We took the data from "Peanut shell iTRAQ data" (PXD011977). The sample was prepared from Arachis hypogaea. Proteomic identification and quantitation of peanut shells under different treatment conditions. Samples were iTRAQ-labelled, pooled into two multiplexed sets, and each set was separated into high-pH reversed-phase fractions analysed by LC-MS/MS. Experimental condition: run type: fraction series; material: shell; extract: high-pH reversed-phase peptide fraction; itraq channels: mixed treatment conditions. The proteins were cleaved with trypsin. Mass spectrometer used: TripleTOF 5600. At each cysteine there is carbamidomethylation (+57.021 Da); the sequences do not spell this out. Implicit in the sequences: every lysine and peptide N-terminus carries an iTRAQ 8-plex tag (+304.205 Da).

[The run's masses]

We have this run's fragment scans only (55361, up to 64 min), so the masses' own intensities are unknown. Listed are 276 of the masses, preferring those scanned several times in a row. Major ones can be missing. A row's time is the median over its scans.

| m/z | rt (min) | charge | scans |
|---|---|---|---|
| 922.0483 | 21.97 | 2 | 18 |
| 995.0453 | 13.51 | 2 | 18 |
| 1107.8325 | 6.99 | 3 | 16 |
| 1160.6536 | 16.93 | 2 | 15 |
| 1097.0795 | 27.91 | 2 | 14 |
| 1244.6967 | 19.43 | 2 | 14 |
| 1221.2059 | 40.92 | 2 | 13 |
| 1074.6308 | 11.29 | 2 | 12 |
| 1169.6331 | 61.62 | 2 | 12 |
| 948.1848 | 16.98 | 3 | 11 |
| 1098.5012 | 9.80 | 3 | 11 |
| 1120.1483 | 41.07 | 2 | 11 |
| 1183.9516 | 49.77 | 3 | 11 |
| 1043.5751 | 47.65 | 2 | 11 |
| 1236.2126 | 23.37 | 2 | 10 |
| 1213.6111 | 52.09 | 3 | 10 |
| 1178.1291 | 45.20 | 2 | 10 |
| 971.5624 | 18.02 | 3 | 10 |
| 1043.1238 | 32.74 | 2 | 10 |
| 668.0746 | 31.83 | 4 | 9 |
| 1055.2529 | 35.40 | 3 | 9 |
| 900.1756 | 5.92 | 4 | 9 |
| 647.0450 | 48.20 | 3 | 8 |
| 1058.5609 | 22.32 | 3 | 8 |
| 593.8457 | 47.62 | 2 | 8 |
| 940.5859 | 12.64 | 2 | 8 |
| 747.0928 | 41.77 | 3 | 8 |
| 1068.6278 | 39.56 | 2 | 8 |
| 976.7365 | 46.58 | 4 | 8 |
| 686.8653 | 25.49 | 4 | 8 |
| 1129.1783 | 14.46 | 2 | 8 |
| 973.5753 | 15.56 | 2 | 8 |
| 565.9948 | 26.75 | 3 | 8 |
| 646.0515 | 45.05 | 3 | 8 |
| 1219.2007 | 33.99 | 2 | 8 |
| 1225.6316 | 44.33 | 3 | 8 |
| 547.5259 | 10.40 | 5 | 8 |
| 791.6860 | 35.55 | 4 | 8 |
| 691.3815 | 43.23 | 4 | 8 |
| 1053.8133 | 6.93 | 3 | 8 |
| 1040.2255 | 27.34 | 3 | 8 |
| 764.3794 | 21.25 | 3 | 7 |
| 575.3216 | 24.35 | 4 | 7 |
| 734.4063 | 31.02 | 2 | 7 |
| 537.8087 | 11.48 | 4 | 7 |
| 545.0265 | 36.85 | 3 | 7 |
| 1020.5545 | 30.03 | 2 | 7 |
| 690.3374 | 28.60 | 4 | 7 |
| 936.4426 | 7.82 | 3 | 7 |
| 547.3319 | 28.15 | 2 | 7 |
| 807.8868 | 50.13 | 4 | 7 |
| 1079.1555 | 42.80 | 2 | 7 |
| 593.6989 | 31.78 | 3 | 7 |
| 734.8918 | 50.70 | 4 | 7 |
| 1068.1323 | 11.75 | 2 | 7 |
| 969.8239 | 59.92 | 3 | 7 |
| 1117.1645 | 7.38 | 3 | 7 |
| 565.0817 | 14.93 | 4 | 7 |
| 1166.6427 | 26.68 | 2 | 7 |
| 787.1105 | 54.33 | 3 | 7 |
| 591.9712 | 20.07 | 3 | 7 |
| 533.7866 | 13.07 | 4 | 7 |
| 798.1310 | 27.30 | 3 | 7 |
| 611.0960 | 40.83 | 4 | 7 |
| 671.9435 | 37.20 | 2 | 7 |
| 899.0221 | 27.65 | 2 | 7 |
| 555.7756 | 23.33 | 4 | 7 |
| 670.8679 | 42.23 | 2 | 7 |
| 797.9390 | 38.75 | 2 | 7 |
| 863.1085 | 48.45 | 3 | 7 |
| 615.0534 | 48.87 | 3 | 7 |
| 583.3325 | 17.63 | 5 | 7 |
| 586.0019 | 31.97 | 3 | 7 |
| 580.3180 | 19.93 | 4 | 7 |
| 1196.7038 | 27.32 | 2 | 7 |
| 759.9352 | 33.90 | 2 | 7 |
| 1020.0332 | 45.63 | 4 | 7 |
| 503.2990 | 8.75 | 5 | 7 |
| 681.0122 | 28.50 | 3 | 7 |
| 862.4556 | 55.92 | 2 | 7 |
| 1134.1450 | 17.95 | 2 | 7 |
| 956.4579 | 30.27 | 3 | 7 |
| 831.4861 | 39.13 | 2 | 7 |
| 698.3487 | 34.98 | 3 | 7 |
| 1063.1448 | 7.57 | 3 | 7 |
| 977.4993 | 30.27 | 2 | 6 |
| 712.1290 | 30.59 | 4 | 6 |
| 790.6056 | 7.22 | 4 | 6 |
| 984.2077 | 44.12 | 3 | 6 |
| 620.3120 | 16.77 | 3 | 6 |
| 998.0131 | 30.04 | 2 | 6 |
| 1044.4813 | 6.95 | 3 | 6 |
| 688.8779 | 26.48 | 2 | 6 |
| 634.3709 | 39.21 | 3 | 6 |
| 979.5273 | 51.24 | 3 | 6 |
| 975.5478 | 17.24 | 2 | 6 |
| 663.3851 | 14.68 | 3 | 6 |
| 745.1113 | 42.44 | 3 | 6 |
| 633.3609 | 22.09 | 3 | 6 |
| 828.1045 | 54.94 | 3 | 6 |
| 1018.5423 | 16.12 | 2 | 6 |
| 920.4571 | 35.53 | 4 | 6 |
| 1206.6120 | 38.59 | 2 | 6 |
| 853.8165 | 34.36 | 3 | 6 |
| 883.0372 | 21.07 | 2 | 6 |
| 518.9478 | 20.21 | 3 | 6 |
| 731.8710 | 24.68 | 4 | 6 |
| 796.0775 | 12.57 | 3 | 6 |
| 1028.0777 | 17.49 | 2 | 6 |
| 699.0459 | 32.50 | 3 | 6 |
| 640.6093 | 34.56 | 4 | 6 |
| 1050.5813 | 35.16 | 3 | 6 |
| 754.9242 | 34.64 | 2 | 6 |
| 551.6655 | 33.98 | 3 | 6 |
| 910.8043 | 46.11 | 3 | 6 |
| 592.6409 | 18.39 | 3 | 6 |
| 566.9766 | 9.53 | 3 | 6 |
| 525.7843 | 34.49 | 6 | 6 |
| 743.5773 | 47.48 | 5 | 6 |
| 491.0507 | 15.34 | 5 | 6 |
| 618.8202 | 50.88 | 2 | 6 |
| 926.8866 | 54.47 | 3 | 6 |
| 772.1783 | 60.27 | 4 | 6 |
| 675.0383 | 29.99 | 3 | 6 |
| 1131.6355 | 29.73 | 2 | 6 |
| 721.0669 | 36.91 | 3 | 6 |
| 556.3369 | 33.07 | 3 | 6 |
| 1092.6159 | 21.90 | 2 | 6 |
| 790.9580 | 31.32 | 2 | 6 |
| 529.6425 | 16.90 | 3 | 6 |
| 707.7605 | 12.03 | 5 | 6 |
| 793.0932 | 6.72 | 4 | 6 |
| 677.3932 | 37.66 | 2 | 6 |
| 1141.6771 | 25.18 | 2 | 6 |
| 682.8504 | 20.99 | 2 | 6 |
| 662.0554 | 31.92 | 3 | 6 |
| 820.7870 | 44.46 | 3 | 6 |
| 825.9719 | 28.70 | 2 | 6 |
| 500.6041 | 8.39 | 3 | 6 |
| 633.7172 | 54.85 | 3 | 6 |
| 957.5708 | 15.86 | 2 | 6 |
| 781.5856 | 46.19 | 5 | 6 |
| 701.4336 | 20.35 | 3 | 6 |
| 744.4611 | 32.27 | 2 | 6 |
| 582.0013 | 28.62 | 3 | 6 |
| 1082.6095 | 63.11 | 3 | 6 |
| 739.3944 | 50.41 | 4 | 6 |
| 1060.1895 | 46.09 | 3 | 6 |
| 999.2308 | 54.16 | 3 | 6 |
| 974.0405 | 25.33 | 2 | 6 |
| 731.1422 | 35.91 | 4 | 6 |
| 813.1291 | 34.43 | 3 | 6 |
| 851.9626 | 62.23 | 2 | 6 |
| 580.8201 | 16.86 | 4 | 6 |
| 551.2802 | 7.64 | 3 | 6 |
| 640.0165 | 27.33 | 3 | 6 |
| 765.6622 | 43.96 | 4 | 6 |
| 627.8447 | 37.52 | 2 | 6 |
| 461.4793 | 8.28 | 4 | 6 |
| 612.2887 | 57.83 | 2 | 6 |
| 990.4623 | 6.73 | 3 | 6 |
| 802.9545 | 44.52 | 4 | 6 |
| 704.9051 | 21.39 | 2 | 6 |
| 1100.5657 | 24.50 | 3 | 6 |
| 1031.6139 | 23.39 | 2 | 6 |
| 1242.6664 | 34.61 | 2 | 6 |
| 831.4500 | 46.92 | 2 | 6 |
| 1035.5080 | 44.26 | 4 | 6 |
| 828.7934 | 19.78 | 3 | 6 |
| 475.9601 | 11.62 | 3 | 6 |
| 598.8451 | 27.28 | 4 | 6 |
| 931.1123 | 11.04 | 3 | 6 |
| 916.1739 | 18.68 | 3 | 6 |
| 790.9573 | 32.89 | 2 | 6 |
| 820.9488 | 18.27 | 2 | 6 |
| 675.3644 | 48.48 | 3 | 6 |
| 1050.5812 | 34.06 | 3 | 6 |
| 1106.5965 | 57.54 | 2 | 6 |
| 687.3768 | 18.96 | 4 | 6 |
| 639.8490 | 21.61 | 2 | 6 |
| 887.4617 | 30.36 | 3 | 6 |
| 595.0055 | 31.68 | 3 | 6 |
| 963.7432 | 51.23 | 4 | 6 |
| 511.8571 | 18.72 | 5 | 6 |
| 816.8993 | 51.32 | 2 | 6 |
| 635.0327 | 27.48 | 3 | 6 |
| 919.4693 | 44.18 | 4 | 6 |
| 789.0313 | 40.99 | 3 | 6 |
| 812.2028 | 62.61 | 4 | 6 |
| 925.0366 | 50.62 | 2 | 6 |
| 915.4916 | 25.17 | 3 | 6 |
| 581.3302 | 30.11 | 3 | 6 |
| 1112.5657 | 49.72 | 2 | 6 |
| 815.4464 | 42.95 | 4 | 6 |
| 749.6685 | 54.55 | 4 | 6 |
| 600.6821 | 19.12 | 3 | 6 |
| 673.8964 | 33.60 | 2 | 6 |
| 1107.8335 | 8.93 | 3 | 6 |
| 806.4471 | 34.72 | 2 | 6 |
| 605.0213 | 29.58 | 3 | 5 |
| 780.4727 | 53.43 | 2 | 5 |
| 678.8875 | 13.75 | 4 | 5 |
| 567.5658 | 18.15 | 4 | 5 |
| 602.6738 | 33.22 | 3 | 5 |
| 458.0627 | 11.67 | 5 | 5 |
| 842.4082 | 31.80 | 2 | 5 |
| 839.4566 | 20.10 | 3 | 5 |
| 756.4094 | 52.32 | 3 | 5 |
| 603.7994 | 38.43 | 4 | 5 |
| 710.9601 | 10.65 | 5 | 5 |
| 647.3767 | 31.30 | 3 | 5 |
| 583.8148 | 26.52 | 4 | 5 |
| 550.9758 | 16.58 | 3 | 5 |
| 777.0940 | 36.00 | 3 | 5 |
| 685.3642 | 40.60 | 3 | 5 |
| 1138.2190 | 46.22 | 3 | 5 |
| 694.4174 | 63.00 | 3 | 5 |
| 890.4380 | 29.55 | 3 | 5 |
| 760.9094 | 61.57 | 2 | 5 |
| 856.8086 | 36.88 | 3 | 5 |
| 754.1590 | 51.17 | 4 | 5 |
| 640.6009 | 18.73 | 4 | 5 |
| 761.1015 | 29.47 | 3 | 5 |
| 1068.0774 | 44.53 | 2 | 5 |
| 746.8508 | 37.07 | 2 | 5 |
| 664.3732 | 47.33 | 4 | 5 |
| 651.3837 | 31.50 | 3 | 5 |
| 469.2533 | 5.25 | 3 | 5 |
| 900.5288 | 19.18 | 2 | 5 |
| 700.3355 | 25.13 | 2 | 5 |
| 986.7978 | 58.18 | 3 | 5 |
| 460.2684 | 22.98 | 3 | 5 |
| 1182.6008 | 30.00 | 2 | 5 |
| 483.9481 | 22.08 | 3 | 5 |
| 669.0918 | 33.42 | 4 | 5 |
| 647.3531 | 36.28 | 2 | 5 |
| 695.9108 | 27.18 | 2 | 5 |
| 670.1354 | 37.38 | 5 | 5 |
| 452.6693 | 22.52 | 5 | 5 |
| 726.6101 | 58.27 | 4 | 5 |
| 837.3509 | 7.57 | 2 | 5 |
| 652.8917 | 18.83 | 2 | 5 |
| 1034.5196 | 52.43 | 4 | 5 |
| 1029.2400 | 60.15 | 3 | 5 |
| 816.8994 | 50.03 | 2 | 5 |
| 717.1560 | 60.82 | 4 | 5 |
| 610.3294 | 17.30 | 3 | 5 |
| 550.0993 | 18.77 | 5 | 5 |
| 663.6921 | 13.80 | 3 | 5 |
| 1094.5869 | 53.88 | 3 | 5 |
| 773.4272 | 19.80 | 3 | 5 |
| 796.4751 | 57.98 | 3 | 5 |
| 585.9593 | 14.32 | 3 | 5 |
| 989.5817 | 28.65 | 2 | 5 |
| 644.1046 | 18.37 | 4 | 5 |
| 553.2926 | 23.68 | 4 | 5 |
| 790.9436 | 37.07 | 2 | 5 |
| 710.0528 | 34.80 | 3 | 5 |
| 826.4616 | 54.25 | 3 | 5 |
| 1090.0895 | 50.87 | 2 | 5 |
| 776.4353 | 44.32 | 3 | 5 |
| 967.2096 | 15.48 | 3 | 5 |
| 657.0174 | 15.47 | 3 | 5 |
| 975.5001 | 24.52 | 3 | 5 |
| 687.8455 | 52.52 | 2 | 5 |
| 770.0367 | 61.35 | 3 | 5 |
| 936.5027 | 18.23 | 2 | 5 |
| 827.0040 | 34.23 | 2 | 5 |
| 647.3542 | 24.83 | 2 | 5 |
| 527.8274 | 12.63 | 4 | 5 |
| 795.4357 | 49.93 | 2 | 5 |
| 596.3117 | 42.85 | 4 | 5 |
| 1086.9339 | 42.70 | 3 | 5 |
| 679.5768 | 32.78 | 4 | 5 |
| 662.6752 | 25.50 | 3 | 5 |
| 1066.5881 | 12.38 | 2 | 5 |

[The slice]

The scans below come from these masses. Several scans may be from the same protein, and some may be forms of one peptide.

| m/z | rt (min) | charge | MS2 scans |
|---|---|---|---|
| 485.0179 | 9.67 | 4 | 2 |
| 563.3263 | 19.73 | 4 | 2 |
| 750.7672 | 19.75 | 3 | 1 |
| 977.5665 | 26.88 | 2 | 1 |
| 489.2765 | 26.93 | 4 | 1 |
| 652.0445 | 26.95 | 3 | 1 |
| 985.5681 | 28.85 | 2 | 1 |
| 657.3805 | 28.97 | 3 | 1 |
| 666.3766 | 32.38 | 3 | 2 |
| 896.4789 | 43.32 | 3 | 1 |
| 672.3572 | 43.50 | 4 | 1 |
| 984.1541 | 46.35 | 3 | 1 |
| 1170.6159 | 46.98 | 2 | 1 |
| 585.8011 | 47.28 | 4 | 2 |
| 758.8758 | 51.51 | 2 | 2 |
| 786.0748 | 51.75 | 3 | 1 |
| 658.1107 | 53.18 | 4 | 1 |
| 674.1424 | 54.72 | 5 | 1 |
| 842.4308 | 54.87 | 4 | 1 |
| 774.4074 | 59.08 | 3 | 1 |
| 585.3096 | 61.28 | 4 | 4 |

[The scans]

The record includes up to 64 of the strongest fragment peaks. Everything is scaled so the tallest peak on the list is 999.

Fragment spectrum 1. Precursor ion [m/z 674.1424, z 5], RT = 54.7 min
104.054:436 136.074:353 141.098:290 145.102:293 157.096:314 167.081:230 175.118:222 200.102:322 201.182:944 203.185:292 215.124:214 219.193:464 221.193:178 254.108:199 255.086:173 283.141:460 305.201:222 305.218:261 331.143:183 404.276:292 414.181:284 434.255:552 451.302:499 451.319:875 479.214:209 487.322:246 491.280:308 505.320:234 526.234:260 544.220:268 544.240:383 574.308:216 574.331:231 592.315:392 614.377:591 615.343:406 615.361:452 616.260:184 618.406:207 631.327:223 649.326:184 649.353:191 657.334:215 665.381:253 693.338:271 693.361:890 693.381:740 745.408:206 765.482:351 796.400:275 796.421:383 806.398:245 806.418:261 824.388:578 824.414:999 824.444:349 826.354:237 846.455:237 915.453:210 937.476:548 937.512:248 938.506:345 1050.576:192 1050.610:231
Explained peaks: 451.319 is y1 +K; 614.377 is y2 +Y; 745.408 is y3 +M; 846.455 is y4 +T; 615.343 is y8^2; 434.255 is b1 +E; 491.280 is b2 +G; 592.315 is b3 +T; 693.381 is b4 +T; 824.414 is b5 +M; 937.512 is b6 +L; 1050.576 is b7 +L; 574.308 is b3-18; 806.398 is b5-18; 283.141 is int NPA; 331.143 is int MAQ; 414.181 is int PANM; 616.260 is int PANMMA; 104.054 is M immonium; 136.074 is Y immonium
Likeliest peptide: EGTTMLLPSSASNPANMMAQALTMYK, very likely

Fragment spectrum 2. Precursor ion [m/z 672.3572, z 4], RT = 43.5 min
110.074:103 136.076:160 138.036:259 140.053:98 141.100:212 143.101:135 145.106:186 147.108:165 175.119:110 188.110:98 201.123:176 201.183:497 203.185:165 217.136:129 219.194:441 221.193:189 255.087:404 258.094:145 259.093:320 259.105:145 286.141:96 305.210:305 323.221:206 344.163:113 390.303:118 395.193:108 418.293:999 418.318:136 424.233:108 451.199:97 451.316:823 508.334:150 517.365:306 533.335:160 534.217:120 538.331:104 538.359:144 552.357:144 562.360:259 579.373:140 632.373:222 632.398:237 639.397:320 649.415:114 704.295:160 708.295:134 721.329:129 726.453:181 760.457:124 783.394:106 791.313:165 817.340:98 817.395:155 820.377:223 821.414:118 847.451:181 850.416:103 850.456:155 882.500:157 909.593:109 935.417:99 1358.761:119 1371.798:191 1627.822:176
Explained peaks: 451.316 is y1 +K; 579.373 is y2 +Q; 726.453 is y3 +F; 418.293 is b1 +I; 517.365 is b2 +V; 632.398 is b3 +D; 760.457 is b4 +Q; 562.360 is y2-17; 390.303 is a1; 259.105 is int SNG; 286.141 is int GLD
Likeliest peptide: IVDQCSNGGLDLDIGVFQK, very likely

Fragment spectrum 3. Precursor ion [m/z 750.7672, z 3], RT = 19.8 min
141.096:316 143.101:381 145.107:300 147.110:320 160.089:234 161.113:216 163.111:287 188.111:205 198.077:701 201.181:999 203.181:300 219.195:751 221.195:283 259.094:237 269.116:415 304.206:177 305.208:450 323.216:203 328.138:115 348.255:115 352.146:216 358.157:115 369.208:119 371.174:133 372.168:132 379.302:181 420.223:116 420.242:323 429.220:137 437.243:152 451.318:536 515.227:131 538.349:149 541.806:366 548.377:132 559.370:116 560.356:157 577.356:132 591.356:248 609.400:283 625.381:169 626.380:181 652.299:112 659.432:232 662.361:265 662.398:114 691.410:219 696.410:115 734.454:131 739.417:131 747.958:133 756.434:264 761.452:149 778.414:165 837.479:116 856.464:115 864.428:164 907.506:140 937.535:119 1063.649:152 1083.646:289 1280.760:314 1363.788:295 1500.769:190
Explained peaks: 451.318 is y1 +K; 538.349 is y2 +S; 625.381 is y3 +S; 756.434 is y4 +M; 420.242 is b1 +D; 591.356 is b5^2; 1280.760 is b6 +V; 691.410 is b7^2 +T; 747.958 is b8^2 +L; 1363.788 is b7-18
Likeliest peptide: DKTEVVTLMSSK, near certain

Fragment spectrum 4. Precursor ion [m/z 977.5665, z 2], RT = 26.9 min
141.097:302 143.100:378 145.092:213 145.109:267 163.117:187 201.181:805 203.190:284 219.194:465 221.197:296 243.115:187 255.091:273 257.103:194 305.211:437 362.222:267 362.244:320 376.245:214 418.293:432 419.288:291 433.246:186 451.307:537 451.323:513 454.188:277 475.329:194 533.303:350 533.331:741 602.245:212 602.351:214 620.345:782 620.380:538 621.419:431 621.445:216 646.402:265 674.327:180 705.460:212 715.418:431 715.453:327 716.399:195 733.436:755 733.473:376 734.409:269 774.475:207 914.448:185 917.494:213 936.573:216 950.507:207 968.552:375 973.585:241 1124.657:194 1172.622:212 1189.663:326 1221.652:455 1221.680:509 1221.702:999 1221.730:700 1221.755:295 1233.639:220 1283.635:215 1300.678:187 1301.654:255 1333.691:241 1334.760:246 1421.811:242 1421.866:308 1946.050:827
Explained peaks: 451.323 is y1 +K; 621.419 is y3 +GI; 936.573 is y6 +SLD; 1124.657 is y8 +ST; 1221.702 is y9 +P; 1334.760 is y10 +I; 1421.811 is y11 +S; 418.293 is b1 +I; 533.331 is b2 +D; 620.345 is b3 +S; 733.436 is b4 +I; 1333.691 is b10; 602.351 is b3-18; 715.418 is b4-18; 968.552 is precursor-18^2; 305.211 is cleaved tag
Likeliest peptide: IDSIPSTSLDGIK, near certain

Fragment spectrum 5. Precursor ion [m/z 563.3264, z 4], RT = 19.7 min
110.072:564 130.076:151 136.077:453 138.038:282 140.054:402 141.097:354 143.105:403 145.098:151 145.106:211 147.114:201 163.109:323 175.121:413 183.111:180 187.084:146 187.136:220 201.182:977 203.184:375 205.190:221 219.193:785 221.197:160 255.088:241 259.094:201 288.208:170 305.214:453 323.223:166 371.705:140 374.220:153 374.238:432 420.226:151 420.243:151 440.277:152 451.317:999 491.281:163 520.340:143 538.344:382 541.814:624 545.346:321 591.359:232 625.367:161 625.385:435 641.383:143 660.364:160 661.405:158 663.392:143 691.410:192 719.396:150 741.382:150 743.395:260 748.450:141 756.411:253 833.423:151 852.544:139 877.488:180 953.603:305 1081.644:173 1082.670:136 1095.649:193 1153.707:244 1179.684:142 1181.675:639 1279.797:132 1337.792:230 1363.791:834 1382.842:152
Same neutral mass as scan 3, in a different charge state and at about the same time. Shared peaks include scan 3's b1, b5^2, b7^2, y1, y2 and y3.
Explained peaks: 451.317 is y1 +K; 538.344 is y2 +S; 625.385 is y3 +S; 756.411 is y4 +M; 420.243 is b1 +D; 852.544 is b2 +K; 953.603 is b3 +T; 541.814 is b4^2 +E; 591.359 is b5^2 +V; 691.410 is b7^2 +VT; 520.340 is y2-18; 1363.791 is b7-18; 305.214 is cleaved tag
Likeliest peptide: DKTEVVTLMSSK, near certain

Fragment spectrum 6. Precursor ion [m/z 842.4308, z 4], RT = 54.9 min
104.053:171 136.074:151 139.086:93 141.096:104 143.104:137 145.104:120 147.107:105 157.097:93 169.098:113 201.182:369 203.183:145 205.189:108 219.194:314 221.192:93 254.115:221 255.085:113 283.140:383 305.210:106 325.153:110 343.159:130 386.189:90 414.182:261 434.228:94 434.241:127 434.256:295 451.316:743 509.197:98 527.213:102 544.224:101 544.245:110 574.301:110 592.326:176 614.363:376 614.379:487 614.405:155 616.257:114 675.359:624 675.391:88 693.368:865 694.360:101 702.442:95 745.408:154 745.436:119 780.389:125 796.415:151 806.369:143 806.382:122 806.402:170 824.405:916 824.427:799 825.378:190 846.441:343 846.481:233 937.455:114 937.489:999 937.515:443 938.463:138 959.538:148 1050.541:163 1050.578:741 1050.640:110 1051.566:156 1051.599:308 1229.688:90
Same neutral mass as scan 1, at another charge and at about the same time. Shared peaks include that scan's b1, b3, b4, b5, b7, y1 and y2.
Explained peaks: 451.316 is y1 +K; 614.379 is y2 +Y; 745.436 is y3 +M; 846.481 is y4 +T; 959.538 is y5 +L; 1229.688 is y8 +AQA; 434.256 is b1 +E; 592.326 is b3 +GT; 693.368 is b4 +T; 824.405 is b5 +M; 937.489 is b6 +L; 1050.578 is b7 +L; 675.359 is b4-18; 806.402 is b5-18; 796.415 is a5; 169.098 is int PA; 283.140 is int NPA; 343.159 is int PSSA; 414.182 is int PANM; 616.257 is int PANMMA; 104.053 is M immonium; 136.074 is Y immonium; 305.210 is cleaved tag
Likeliest peptide: EGTTMLLPSSASNPANMMAQALTMYK, very likely

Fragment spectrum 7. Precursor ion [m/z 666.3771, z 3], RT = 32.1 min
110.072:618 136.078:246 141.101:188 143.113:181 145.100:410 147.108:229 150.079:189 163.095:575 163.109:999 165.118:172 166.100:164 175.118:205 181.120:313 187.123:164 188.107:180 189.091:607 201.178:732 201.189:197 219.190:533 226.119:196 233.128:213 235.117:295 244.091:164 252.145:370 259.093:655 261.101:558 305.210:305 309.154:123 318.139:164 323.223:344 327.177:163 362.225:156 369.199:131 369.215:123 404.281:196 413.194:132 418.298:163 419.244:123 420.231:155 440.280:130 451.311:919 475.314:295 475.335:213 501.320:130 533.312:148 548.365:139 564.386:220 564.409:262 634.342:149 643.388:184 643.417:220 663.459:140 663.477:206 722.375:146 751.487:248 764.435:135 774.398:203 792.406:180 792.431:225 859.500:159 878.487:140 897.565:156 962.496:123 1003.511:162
Explained peaks: nothing assigned
Likeliest peptide: no reliable match

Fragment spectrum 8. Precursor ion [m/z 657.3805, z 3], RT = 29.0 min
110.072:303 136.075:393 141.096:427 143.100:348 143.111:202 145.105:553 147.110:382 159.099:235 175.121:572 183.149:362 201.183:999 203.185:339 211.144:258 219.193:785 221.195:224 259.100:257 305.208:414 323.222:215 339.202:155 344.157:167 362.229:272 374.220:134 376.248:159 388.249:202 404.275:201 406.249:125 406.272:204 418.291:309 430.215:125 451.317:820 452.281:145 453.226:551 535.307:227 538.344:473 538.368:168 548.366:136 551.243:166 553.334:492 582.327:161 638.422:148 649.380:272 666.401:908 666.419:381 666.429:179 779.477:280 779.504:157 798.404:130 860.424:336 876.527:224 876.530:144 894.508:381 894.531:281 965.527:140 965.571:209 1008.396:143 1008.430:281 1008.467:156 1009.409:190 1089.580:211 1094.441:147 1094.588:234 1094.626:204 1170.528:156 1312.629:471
Explained peaks: 451.317 is y1 +K; 538.344 is y2 +S; 666.401 is y3 +Q; 876.530 is y5 +PL; 553.334 is b2 +TF; 666.419 is b3 +L; 779.504 is b4 +I; 894.531 is b5 +D; 965.571 is b6 +A; 1094.588 is b7 +E; 649.380 is y3-17; 876.527 is b5-18; 638.422 is a3; 339.202 is int PLQ
Likeliest peptide: TFLIDAEPLQSK, near certain

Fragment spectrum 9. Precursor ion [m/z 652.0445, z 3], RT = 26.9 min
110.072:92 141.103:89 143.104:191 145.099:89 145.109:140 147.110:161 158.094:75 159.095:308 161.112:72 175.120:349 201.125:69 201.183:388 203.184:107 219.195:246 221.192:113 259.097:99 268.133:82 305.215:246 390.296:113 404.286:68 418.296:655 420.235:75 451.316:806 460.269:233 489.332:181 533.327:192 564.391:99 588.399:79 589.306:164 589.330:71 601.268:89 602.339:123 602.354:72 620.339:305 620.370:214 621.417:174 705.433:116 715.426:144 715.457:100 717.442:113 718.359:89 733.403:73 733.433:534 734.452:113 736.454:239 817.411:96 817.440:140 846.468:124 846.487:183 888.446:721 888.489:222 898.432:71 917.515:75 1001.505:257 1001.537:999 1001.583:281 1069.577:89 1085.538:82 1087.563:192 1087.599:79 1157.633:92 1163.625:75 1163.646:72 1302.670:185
Same neutral mass as scan 4, in a different charge state and at about the same time. Shared peaks include scan 4's b1, b2, b3, b4, y1 and y3.
Explained peaks: 451.316 is y1 +K; 564.391 is y2 +I; 621.417 is y3 +G; 736.454 is y4 +D; 418.296 is b1 +I; 533.327 is b2 +D; 620.339 is b3 +S; 733.433 is b4 +I; 917.515 is b6 +PS; 460.269 is y6-17^2; 602.354 is y9-18^2; 602.339 is b3-18; 715.426 is b4-18; 1087.599 is b8-18; 390.296 is a1
Likeliest peptide: IDSIPSTSLDGIK, near certain

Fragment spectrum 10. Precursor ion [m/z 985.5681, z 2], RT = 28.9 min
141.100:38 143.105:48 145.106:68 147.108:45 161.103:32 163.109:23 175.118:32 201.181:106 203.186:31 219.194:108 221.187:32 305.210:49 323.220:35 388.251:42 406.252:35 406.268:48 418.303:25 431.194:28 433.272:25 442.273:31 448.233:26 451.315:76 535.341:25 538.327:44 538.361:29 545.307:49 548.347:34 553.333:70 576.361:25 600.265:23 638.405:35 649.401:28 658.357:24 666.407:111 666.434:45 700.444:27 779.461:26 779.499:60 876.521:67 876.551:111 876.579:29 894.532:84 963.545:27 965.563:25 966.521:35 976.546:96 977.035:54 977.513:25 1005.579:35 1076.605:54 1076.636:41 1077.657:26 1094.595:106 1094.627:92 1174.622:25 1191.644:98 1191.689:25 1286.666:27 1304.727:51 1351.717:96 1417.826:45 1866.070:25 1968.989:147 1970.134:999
The same neutral mass as scan 8, at another charge and at about the same time. Shared peaks include scan 8's b2, b3, b4, b5, b6, b7 and y1.
Explained peaks: 451.315 is y1 +K; 876.551 is y5; 1005.579 is y6 +E; 1076.636 is y7 +A; 1417.826 is y10 +LID; 406.268 is b1 +T; 553.333 is b2 +F; 666.407 is b3 +L; 779.499 is b4 +I; 894.532 is b5 +D; 965.563 is b6 +A; 1094.595 is b7 +E; 1191.644 is b8 +P; 1304.727 is b9 +L; 1174.622 is y8-17; 876.521 is b5-18; 1076.605 is b7-18
Likeliest peptide: TFLIDAEPLQSK, near certain

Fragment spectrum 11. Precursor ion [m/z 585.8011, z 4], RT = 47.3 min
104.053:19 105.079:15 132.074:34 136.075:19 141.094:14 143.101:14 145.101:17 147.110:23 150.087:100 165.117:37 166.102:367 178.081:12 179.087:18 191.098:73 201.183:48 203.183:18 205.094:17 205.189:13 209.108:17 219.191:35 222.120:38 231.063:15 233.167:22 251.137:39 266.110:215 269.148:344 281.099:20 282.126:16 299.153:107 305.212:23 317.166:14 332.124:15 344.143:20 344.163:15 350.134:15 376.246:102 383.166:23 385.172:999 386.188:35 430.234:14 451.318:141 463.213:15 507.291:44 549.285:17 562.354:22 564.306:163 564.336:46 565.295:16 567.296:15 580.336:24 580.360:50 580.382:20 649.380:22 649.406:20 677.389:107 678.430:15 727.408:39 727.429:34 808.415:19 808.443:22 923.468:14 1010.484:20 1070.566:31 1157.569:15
Explained peaks: 451.318 is y1 +K; 580.360 is y2 +E; 727.429 is y3 +F; 1070.566 is y6 +N[Deamidated]DI; 376.246 is b1 +A; 507.291 is b2 +M; 564.306 is b3 +G; 677.389 is b4 +I; 808.443 is b5 +M; 923.468 is b6 +N[Deamidated]; 1010.484 is b7 +S; 1157.569 is b8 +F; 562.354 is y2-18; 104.053 is M immonium; 305.212 is cleaved tag
Likeliest peptide: AMGIMN[Deamidated]SFIN[Deamidated]DIFEK, very likely or AMGIMN[Deamidated]SFINDIFEK selected as M+1, long shot

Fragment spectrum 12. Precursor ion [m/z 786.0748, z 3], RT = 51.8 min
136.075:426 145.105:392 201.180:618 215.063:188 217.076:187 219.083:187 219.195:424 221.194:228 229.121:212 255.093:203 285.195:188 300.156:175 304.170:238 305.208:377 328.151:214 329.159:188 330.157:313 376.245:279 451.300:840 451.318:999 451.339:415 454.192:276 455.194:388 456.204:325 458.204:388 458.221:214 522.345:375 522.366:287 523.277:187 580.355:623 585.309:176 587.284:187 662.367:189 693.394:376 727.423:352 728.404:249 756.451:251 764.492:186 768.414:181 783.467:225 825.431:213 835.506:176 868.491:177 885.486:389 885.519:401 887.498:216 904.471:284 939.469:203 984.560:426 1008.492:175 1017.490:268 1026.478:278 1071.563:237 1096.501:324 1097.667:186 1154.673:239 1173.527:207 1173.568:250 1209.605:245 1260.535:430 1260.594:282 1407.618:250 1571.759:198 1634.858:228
Explained peaks: 451.318 is y1 +K; 580.355 is y2 +E; 727.423 is y3 +F; 376.245 is b1 +A; 523.277 is b2 +M[Oxidation]; 693.394 is b4 +GI; 939.469 is b6 +MN[Deamidated]; 1026.478 is b7 +S; 1173.568 is b8 +F; 1008.492 is b7-18; 305.208 is cleaved tag
Likeliest peptide: AM[Oxidation]GIMN[Deamidated]SFINDIFEK selected as M+1, likely or AM[Oxidation]GIMN[Deamidated]SFIN[Deamidated]DIFEK, long shot

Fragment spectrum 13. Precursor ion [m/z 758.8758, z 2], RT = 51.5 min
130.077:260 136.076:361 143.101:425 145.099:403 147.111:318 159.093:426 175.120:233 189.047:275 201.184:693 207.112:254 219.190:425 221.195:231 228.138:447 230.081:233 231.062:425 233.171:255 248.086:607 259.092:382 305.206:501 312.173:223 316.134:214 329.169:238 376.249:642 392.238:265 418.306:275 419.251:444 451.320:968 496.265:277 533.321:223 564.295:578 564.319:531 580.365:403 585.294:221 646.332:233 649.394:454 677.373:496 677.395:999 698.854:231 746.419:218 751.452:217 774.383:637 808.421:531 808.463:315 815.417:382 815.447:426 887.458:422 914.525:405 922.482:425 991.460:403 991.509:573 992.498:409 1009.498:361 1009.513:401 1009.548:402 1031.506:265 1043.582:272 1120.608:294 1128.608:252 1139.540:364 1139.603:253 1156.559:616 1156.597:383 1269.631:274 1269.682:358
Compared with scan 11, this peptide measures about 823.44 Da lighter. Recurring here: that scan's b1, b3 and b4.
Explained peaks: 248.086 is y2 +ND; 376.249 is b1 +A; 564.319 is b3 +MG; 677.395 is b4 +I; 808.421 is b5 +M; 922.482 is b6 +N; 1009.513 is b7 +S; 1156.597 is b8 +F; 1269.682 is b9 +I; 230.081 is y2-18; 231.062 is y2-17; 991.509 is b7-18; 992.498 is b7-17; 1139.540 is b8-17
Likeliest peptide: AMGIMNSFIND, near certain

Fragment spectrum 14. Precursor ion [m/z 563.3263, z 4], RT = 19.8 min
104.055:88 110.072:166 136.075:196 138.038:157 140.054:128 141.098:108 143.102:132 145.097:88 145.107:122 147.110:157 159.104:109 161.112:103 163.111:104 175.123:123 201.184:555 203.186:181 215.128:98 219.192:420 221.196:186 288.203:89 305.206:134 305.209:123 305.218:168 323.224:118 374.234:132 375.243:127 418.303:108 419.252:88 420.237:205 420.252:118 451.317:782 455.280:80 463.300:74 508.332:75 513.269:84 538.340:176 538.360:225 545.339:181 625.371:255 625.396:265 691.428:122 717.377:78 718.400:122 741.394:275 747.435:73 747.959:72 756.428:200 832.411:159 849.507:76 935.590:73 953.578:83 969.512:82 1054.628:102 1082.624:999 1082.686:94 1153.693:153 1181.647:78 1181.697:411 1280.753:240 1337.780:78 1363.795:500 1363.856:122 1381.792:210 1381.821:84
The same precursor as scan 5 and at about the same time. Recurring here: that scan's b1, y1, y2, y3 and y4.
Explained peaks: 451.317 is y1 +K; 538.340 is y2 +S; 625.371 is y3 +S; 756.428 is y4 +M; 420.237 is b1 +D; 953.578 is b3 +KT; 1082.624 is b4 +E; 1181.697 is b5 +V; 1280.753 is b6 +V; 1381.821 is b7 +T; 747.959 is b8^2 +L; 935.590 is b3-18; 1363.795 is b7-18; 1054.628 is a4; 1153.693 is a5; 104.055 is M immonium; 305.209 is cleaved tag
Likeliest peptide: DKTEVVTLMSSK, near certain

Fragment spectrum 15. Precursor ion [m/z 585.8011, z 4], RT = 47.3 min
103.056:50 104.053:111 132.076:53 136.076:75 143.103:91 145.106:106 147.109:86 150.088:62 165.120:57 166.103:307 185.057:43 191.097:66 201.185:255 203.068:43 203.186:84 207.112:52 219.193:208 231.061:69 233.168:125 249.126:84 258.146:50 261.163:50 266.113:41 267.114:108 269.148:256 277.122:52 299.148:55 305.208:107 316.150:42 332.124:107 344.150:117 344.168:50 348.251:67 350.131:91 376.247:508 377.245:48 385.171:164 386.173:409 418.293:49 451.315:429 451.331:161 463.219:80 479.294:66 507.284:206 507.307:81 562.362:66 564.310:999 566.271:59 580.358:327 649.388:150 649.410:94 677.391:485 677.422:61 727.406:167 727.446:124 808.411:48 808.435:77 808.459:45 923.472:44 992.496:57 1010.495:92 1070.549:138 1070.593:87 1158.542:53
Same precursor as scan 11 and at about the same time. The peaks in common include that scan's b3, b4, b5, b6, b7, y1, y2 and y6.
Explained peaks: 451.315 is y1 +K; 580.358 is y2 +E; 1070.549 is y6; 376.247 is b1 +A; 507.284 is b2 +M; 564.310 is b3 +G; 677.391 is b4 +I; 808.435 is b5 +M; 923.472 is b6 +N[Deamidated]; 1010.495 is b7 +S; 992.496 is b7-18; 348.251 is a1; 479.294 is a2; 231.061 is int N[Deamidated]D; 332.124 is int N[Deamidated]SF-18; 350.131 is int N[Deamidated]SF; 463.219 is int N[Deamidated]SFI; 104.053 is M immonium
Likeliest peptide: AMGIMN[Deamidated]SFIN[Deamidated]DIFEK, very likely or AMGIMN[Deamidated]SFINDIFEK selected as M+1, long shot

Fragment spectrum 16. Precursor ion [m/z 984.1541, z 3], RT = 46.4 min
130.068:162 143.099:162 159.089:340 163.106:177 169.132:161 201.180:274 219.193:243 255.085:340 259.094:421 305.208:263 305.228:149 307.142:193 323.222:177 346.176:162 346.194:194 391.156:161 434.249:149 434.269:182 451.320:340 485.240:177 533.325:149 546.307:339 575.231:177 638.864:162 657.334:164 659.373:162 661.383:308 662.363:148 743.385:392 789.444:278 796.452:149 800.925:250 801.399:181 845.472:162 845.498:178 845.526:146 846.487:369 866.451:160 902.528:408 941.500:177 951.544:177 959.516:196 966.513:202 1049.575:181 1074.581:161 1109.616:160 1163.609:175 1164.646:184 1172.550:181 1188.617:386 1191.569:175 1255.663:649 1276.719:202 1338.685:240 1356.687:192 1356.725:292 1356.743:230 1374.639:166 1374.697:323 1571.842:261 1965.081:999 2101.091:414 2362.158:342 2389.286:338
Explained peaks: 451.320 is y1 +K; 951.544 is y6; 533.325 is b2 +EV; 661.383 is b3 +Q; 789.444 is b4 +Q; 902.528 is b5 +I; 1276.719 is b8 +FNL
Likeliest peptide: EVQQIFNLSTEM[Oxidation]DGSSADLNK, very likely

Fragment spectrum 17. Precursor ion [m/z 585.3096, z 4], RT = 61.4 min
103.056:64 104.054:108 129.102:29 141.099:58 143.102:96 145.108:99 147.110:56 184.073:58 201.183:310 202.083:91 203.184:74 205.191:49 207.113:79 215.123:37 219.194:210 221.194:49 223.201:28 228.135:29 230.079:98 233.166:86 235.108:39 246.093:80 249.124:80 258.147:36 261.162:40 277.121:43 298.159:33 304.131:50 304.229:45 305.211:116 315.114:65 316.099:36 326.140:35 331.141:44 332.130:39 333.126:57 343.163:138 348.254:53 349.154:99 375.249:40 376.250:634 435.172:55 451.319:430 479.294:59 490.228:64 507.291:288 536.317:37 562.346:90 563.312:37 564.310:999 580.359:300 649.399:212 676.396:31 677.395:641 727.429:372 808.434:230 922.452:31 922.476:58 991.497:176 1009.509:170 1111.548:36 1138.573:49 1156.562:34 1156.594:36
Against scan 11, the neutral mass is about 1.97 Da lighter. Shared peaks include scan 11's b1, b2, b3, b4, b5, y1, y2 and y3.
Explained peaks: 451.319 is y1 +K; 580.359 is y2 +E; 727.429 is y3 +F; 376.250 is b1 +A; 507.291 is b2 +M; 564.310 is b3 +G; 677.395 is b4 +I; 808.434 is b5 +M; 922.476 is b6 +N; 1009.509 is b7 +S; 562.346 is y2-18; 991.497 is b7-18; 1138.573 is b8-18; 348.254 is a1; 479.294 is a2; 536.317 is a3; 649.399 is a4; 184.073 is int NS-18; 202.083 is int NS; 207.113 is int SF-28; 228.135 is int IN; 230.079 is int ND; 235.108 is int SF; 246.093 is int MN; 343.163 is int IND; 490.228 is int FIND; 104.054 is M immonium; 305.211 is cleaved tag
Likeliest peptide: AMGIMNSFINDIFEK, near certain

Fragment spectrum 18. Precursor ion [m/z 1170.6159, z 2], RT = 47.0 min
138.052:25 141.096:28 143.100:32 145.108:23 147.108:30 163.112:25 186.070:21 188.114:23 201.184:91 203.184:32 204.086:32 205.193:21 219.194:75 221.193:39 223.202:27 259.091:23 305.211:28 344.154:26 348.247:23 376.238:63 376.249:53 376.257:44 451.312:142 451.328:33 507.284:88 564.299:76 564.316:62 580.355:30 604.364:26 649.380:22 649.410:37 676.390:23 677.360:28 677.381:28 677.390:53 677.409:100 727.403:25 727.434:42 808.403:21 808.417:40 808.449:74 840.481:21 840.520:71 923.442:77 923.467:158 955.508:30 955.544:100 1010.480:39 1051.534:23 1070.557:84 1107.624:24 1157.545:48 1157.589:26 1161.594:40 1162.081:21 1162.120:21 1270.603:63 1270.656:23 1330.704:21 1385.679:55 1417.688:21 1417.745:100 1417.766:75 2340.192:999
The same neutral mass as scan 11, in a different charge state and at about the same time. Shared peaks include that scan's b5, b6, b7, b8, y1, y2, y3 and y6.
Explained peaks: 451.312 is y1 +K; 580.355 is y2 +E; 727.434 is y3 +F; 840.520 is y4 +I; 955.544 is y5 +D; 1070.557 is y6 +N[Deamidated]; 1330.704 is y8 +FI; 1417.745 is y9 +S; 376.249 is b1 +A; 507.284 is b2 +M; 564.316 is b3 +G; 677.390 is b4 +I; 808.449 is b5 +M; 923.467 is b6 +N[Deamidated]; 1010.480 is b7 +S; 1157.545 is b8 +F; 1270.656 is b9 +I; 1385.679 is b10 +N[Deamidated]; 1161.594 is precursor-18^2; 1162.081 is precursor-17^2; 2340.192 is precursor; 305.211 is cleaved tag
Likeliest peptide: AMGIMN[Deamidated]SFIN[Deamidated]DIFEK, near certain

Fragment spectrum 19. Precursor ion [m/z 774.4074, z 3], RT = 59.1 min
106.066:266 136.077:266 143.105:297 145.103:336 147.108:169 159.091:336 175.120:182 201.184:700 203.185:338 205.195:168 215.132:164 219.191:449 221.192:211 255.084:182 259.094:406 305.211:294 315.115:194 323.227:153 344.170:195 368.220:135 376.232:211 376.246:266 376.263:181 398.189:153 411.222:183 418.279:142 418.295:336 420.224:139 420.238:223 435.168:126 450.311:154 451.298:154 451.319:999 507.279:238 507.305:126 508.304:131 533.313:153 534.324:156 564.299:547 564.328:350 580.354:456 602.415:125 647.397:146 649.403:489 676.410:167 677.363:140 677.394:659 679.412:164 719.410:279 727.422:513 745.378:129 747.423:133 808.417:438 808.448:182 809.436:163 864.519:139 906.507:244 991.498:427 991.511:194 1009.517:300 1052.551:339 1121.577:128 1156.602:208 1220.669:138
Relative to scan 17, this peptide measures about 17.01 Da lighter. Recurring here: scan 17's b1, b4, b5, b7, y1, y2 and y3.
Explained peaks: 451.319 is y1 +K; 580.354 is y2 +E; 727.422 is y3 +F; 1052.551 is y6 +N[Ammonia-loss]DI; 376.246 is b1 +A; 677.394 is b4 +MGI; 808.448 is b5 +M; 1009.517 is b7 +NS; 1156.602 is b8 +F; 991.498 is b7-18; 649.403 is a4; 305.211 is cleaved tag
Likeliest peptide: AMGIMNSFIN[Ammonia-loss]DIFEK, likely

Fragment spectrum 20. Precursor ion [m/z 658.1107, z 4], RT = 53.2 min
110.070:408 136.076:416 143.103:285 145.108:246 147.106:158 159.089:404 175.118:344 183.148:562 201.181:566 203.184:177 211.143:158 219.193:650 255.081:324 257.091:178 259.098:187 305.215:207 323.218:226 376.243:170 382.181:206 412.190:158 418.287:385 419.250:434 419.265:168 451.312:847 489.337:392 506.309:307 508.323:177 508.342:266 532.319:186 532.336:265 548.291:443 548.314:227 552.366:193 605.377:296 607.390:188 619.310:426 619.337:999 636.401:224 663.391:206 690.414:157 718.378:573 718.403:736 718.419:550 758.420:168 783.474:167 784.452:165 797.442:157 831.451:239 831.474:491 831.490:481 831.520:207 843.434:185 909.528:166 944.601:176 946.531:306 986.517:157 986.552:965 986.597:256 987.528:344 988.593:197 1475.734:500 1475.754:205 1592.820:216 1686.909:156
Explained peaks: 175.118 is y1 +R; 506.309 is y4 +AFI; 605.377 is y5 +V; 986.552 is y8 +PFH; 1475.754 is y13; 843.434 is y15^2 +PI; 419.250 is b1 +N; 548.291 is b2 +E; 619.337 is b3 +A; 718.403 is b4 +V; 831.490 is b5 +L; 110.070 is H immonium; 305.215 is cleaved tag
Likeliest peptide: NEAVLLPIN[Deamidated]GSMVPFHVAFIR, toss-up or NEAVLLPINGSMVPFHVAFIR selected as M+1, long shot

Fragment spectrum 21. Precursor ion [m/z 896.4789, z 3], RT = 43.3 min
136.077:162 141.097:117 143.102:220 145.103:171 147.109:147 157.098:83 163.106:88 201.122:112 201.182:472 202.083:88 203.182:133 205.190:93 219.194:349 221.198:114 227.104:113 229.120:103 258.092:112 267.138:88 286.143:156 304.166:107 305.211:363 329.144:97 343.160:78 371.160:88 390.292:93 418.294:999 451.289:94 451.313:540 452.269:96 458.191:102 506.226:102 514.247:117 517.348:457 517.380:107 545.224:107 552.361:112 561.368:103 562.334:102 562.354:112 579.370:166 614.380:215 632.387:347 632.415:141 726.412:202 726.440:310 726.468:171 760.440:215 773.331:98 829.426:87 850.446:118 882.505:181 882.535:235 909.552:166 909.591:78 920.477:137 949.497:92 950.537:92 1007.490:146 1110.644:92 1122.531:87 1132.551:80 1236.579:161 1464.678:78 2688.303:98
Relative to scan 2, this peptide measures about 1.02 Da heavier. Recurring here: scan 2's b1, b3, b4, y1, y2 and y3.
Explained peaks: 451.313 is y1 +K; 579.370 is y2 +Q; 726.440 is y3 +F; 882.535 is y5 +GV; 1110.644 is y7 +DI; 726.412 is y10^2 +LDL; 418.294 is b1 +I; 632.387 is b3 +VD; 760.440 is b4 +Q; 920.477 is b5 +C; 1007.490 is b6 +S; 1122.531 is b7 +N[Deamidated]; 1236.579 is b9 +GG; 1464.678 is b11 +LD; 562.354 is y2-17; 614.380 is b3-18; 390.292 is a1; 304.166 is int GVF; 343.160 is int VDQ; 305.211 is cleaved tag
Likeliest peptide: IVDQCSN[Deamidated]GGLDLDIGVFQK, near certain

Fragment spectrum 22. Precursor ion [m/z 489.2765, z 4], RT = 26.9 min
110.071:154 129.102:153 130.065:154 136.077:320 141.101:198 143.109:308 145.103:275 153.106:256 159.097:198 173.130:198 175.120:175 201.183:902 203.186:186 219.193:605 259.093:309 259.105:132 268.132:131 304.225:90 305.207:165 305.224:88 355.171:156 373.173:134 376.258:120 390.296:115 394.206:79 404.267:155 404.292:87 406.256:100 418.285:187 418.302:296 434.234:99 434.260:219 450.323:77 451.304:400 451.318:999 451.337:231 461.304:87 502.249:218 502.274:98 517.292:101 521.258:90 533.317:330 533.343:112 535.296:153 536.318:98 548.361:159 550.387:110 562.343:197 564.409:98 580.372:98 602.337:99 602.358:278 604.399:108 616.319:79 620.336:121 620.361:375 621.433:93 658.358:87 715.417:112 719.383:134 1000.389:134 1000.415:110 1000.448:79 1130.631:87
The same neutral mass as scan 4, in a different charge state and at about the same time. Recurring here: scan 4's b1, y1 and y3.
Explained peaks: 451.318 is y1 +K; 564.409 is y2 +I; 621.433 is y3 +G; 418.302 is b1 +I; 620.361 is b3 +DS; 604.399 is y3-17; 602.358 is y9-18^2; 373.173 is int PSTS
Likeliest peptide: IDSIPSTSLDGIK, near certain

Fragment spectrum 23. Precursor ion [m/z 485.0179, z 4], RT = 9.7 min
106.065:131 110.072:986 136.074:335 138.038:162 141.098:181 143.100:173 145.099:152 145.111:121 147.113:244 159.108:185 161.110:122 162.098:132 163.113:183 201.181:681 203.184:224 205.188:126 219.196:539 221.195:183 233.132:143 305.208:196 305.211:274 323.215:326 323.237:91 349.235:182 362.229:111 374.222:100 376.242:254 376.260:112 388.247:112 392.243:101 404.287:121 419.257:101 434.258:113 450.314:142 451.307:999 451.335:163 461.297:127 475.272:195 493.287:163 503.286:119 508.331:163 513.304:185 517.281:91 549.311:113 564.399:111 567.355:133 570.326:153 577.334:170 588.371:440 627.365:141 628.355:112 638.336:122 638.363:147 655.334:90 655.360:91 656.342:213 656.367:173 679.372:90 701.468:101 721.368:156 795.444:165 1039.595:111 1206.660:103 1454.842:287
Explained peaks: nothing assigned
Likeliest peptide: no reliable match

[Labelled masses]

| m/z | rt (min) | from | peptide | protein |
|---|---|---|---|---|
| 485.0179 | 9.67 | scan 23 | no label | - |
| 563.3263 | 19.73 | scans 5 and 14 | DKTEVVTLMSSK | FACT complex subunit (A0A444ZVS2) |
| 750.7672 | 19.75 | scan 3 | DKTEVVTLMSSK | FACT complex subunit (A0A444ZVS2) |
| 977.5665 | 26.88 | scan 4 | IDSIPSTSLDGIK | FACT complex subunit (A0A444ZVS2) |
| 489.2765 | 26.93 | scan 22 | IDSIPSTSLDGIK | FACT complex subunit (A0A444ZVS2) |
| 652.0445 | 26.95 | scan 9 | IDSIPSTSLDGIK | FACT complex subunit (A0A444ZVS2) |
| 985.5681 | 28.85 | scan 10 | TFLIDAEPLQSK | FACT complex subunit (A0A444ZVS2) |
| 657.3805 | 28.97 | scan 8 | TFLIDAEPLQSK | FACT complex subunit (A0A444ZVS2) |
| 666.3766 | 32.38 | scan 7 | no label | - |
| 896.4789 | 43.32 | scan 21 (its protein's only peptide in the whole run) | IVDQCSN[Deamidated]GGLDLDIGVFQK | Barwin domain-containing protein (A0A444YKJ5) (rests on one peptide) |
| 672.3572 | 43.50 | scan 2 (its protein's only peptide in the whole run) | IVDQCSNGGLDLDIGVFQK | Barwin domain-containing protein (A0A444YKJ5) (rests on one peptide) |
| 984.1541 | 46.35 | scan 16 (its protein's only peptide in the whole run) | EVQQIFNLSTEM[Oxidation]DGSSADLNK | DUF7798 domain-containing protein (A0A445B0P0) (rests on one peptide) |
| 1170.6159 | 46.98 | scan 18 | AMGIMN[Deamidated]SFIN[Deamidated]DIFEK | Histone H2B (A0A445ESG0) |
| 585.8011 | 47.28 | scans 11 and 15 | AMGIMN[Deamidated]SFIN[Deamidated]DIFEK | Histone H2B (A0A445ESG0) |
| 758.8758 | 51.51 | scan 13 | AMGIMNSFIND | Histone H2B (A0A445ESG0) |
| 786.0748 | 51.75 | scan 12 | AM[Oxidation]GIMN[Deamidated]SFINDIFEK selected as M+1 (uncertain) | Histone H2B (A0A445ESG0) |
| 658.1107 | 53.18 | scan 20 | NEAVLLPIN[Deamidated]GSMVPFHVAFIR (uncertain) | FACT complex subunit (A0A444ZVS2), if the peptide is right |
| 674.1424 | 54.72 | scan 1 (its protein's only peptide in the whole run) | EGTTMLLPSSASNPANMMAQALTMYK | Band 7 domain-containing protein (A0A445EIG7) (rests on one peptide) |
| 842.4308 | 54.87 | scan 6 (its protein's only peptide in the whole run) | EGTTMLLPSSASNPANMMAQALTMYK | Band 7 domain-containing protein (A0A445EIG7) (rests on one peptide) |
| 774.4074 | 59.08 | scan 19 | AMGIMNSFIN[Ammonia-loss]DIFEK (uncertain) | Histone H2B (A0A445ESG0), if the peptide is right |
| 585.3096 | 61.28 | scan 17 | AMGIMNSFINDIFEK | Histone H2B (A0A445ESG0) |

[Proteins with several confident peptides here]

- Scans 3, 4, 5, 8, 9, 10, 14 and 22: 3 peptides of FACT complex subunit (Ahy_B03g062913, A0A444ZVS2). These scans cover residues 317-328, 439-450 and 899-911 of its 1067 residues. Scan 20 may belong here too.
- Scans 11, 12, 13, 15, 17 and 18: 2 peptides of Histone H2B (Ahy_A01g003225, A0A445ESG0). These scans cover residues 79-93 of its 344 residues. Scan 19 may belong here too.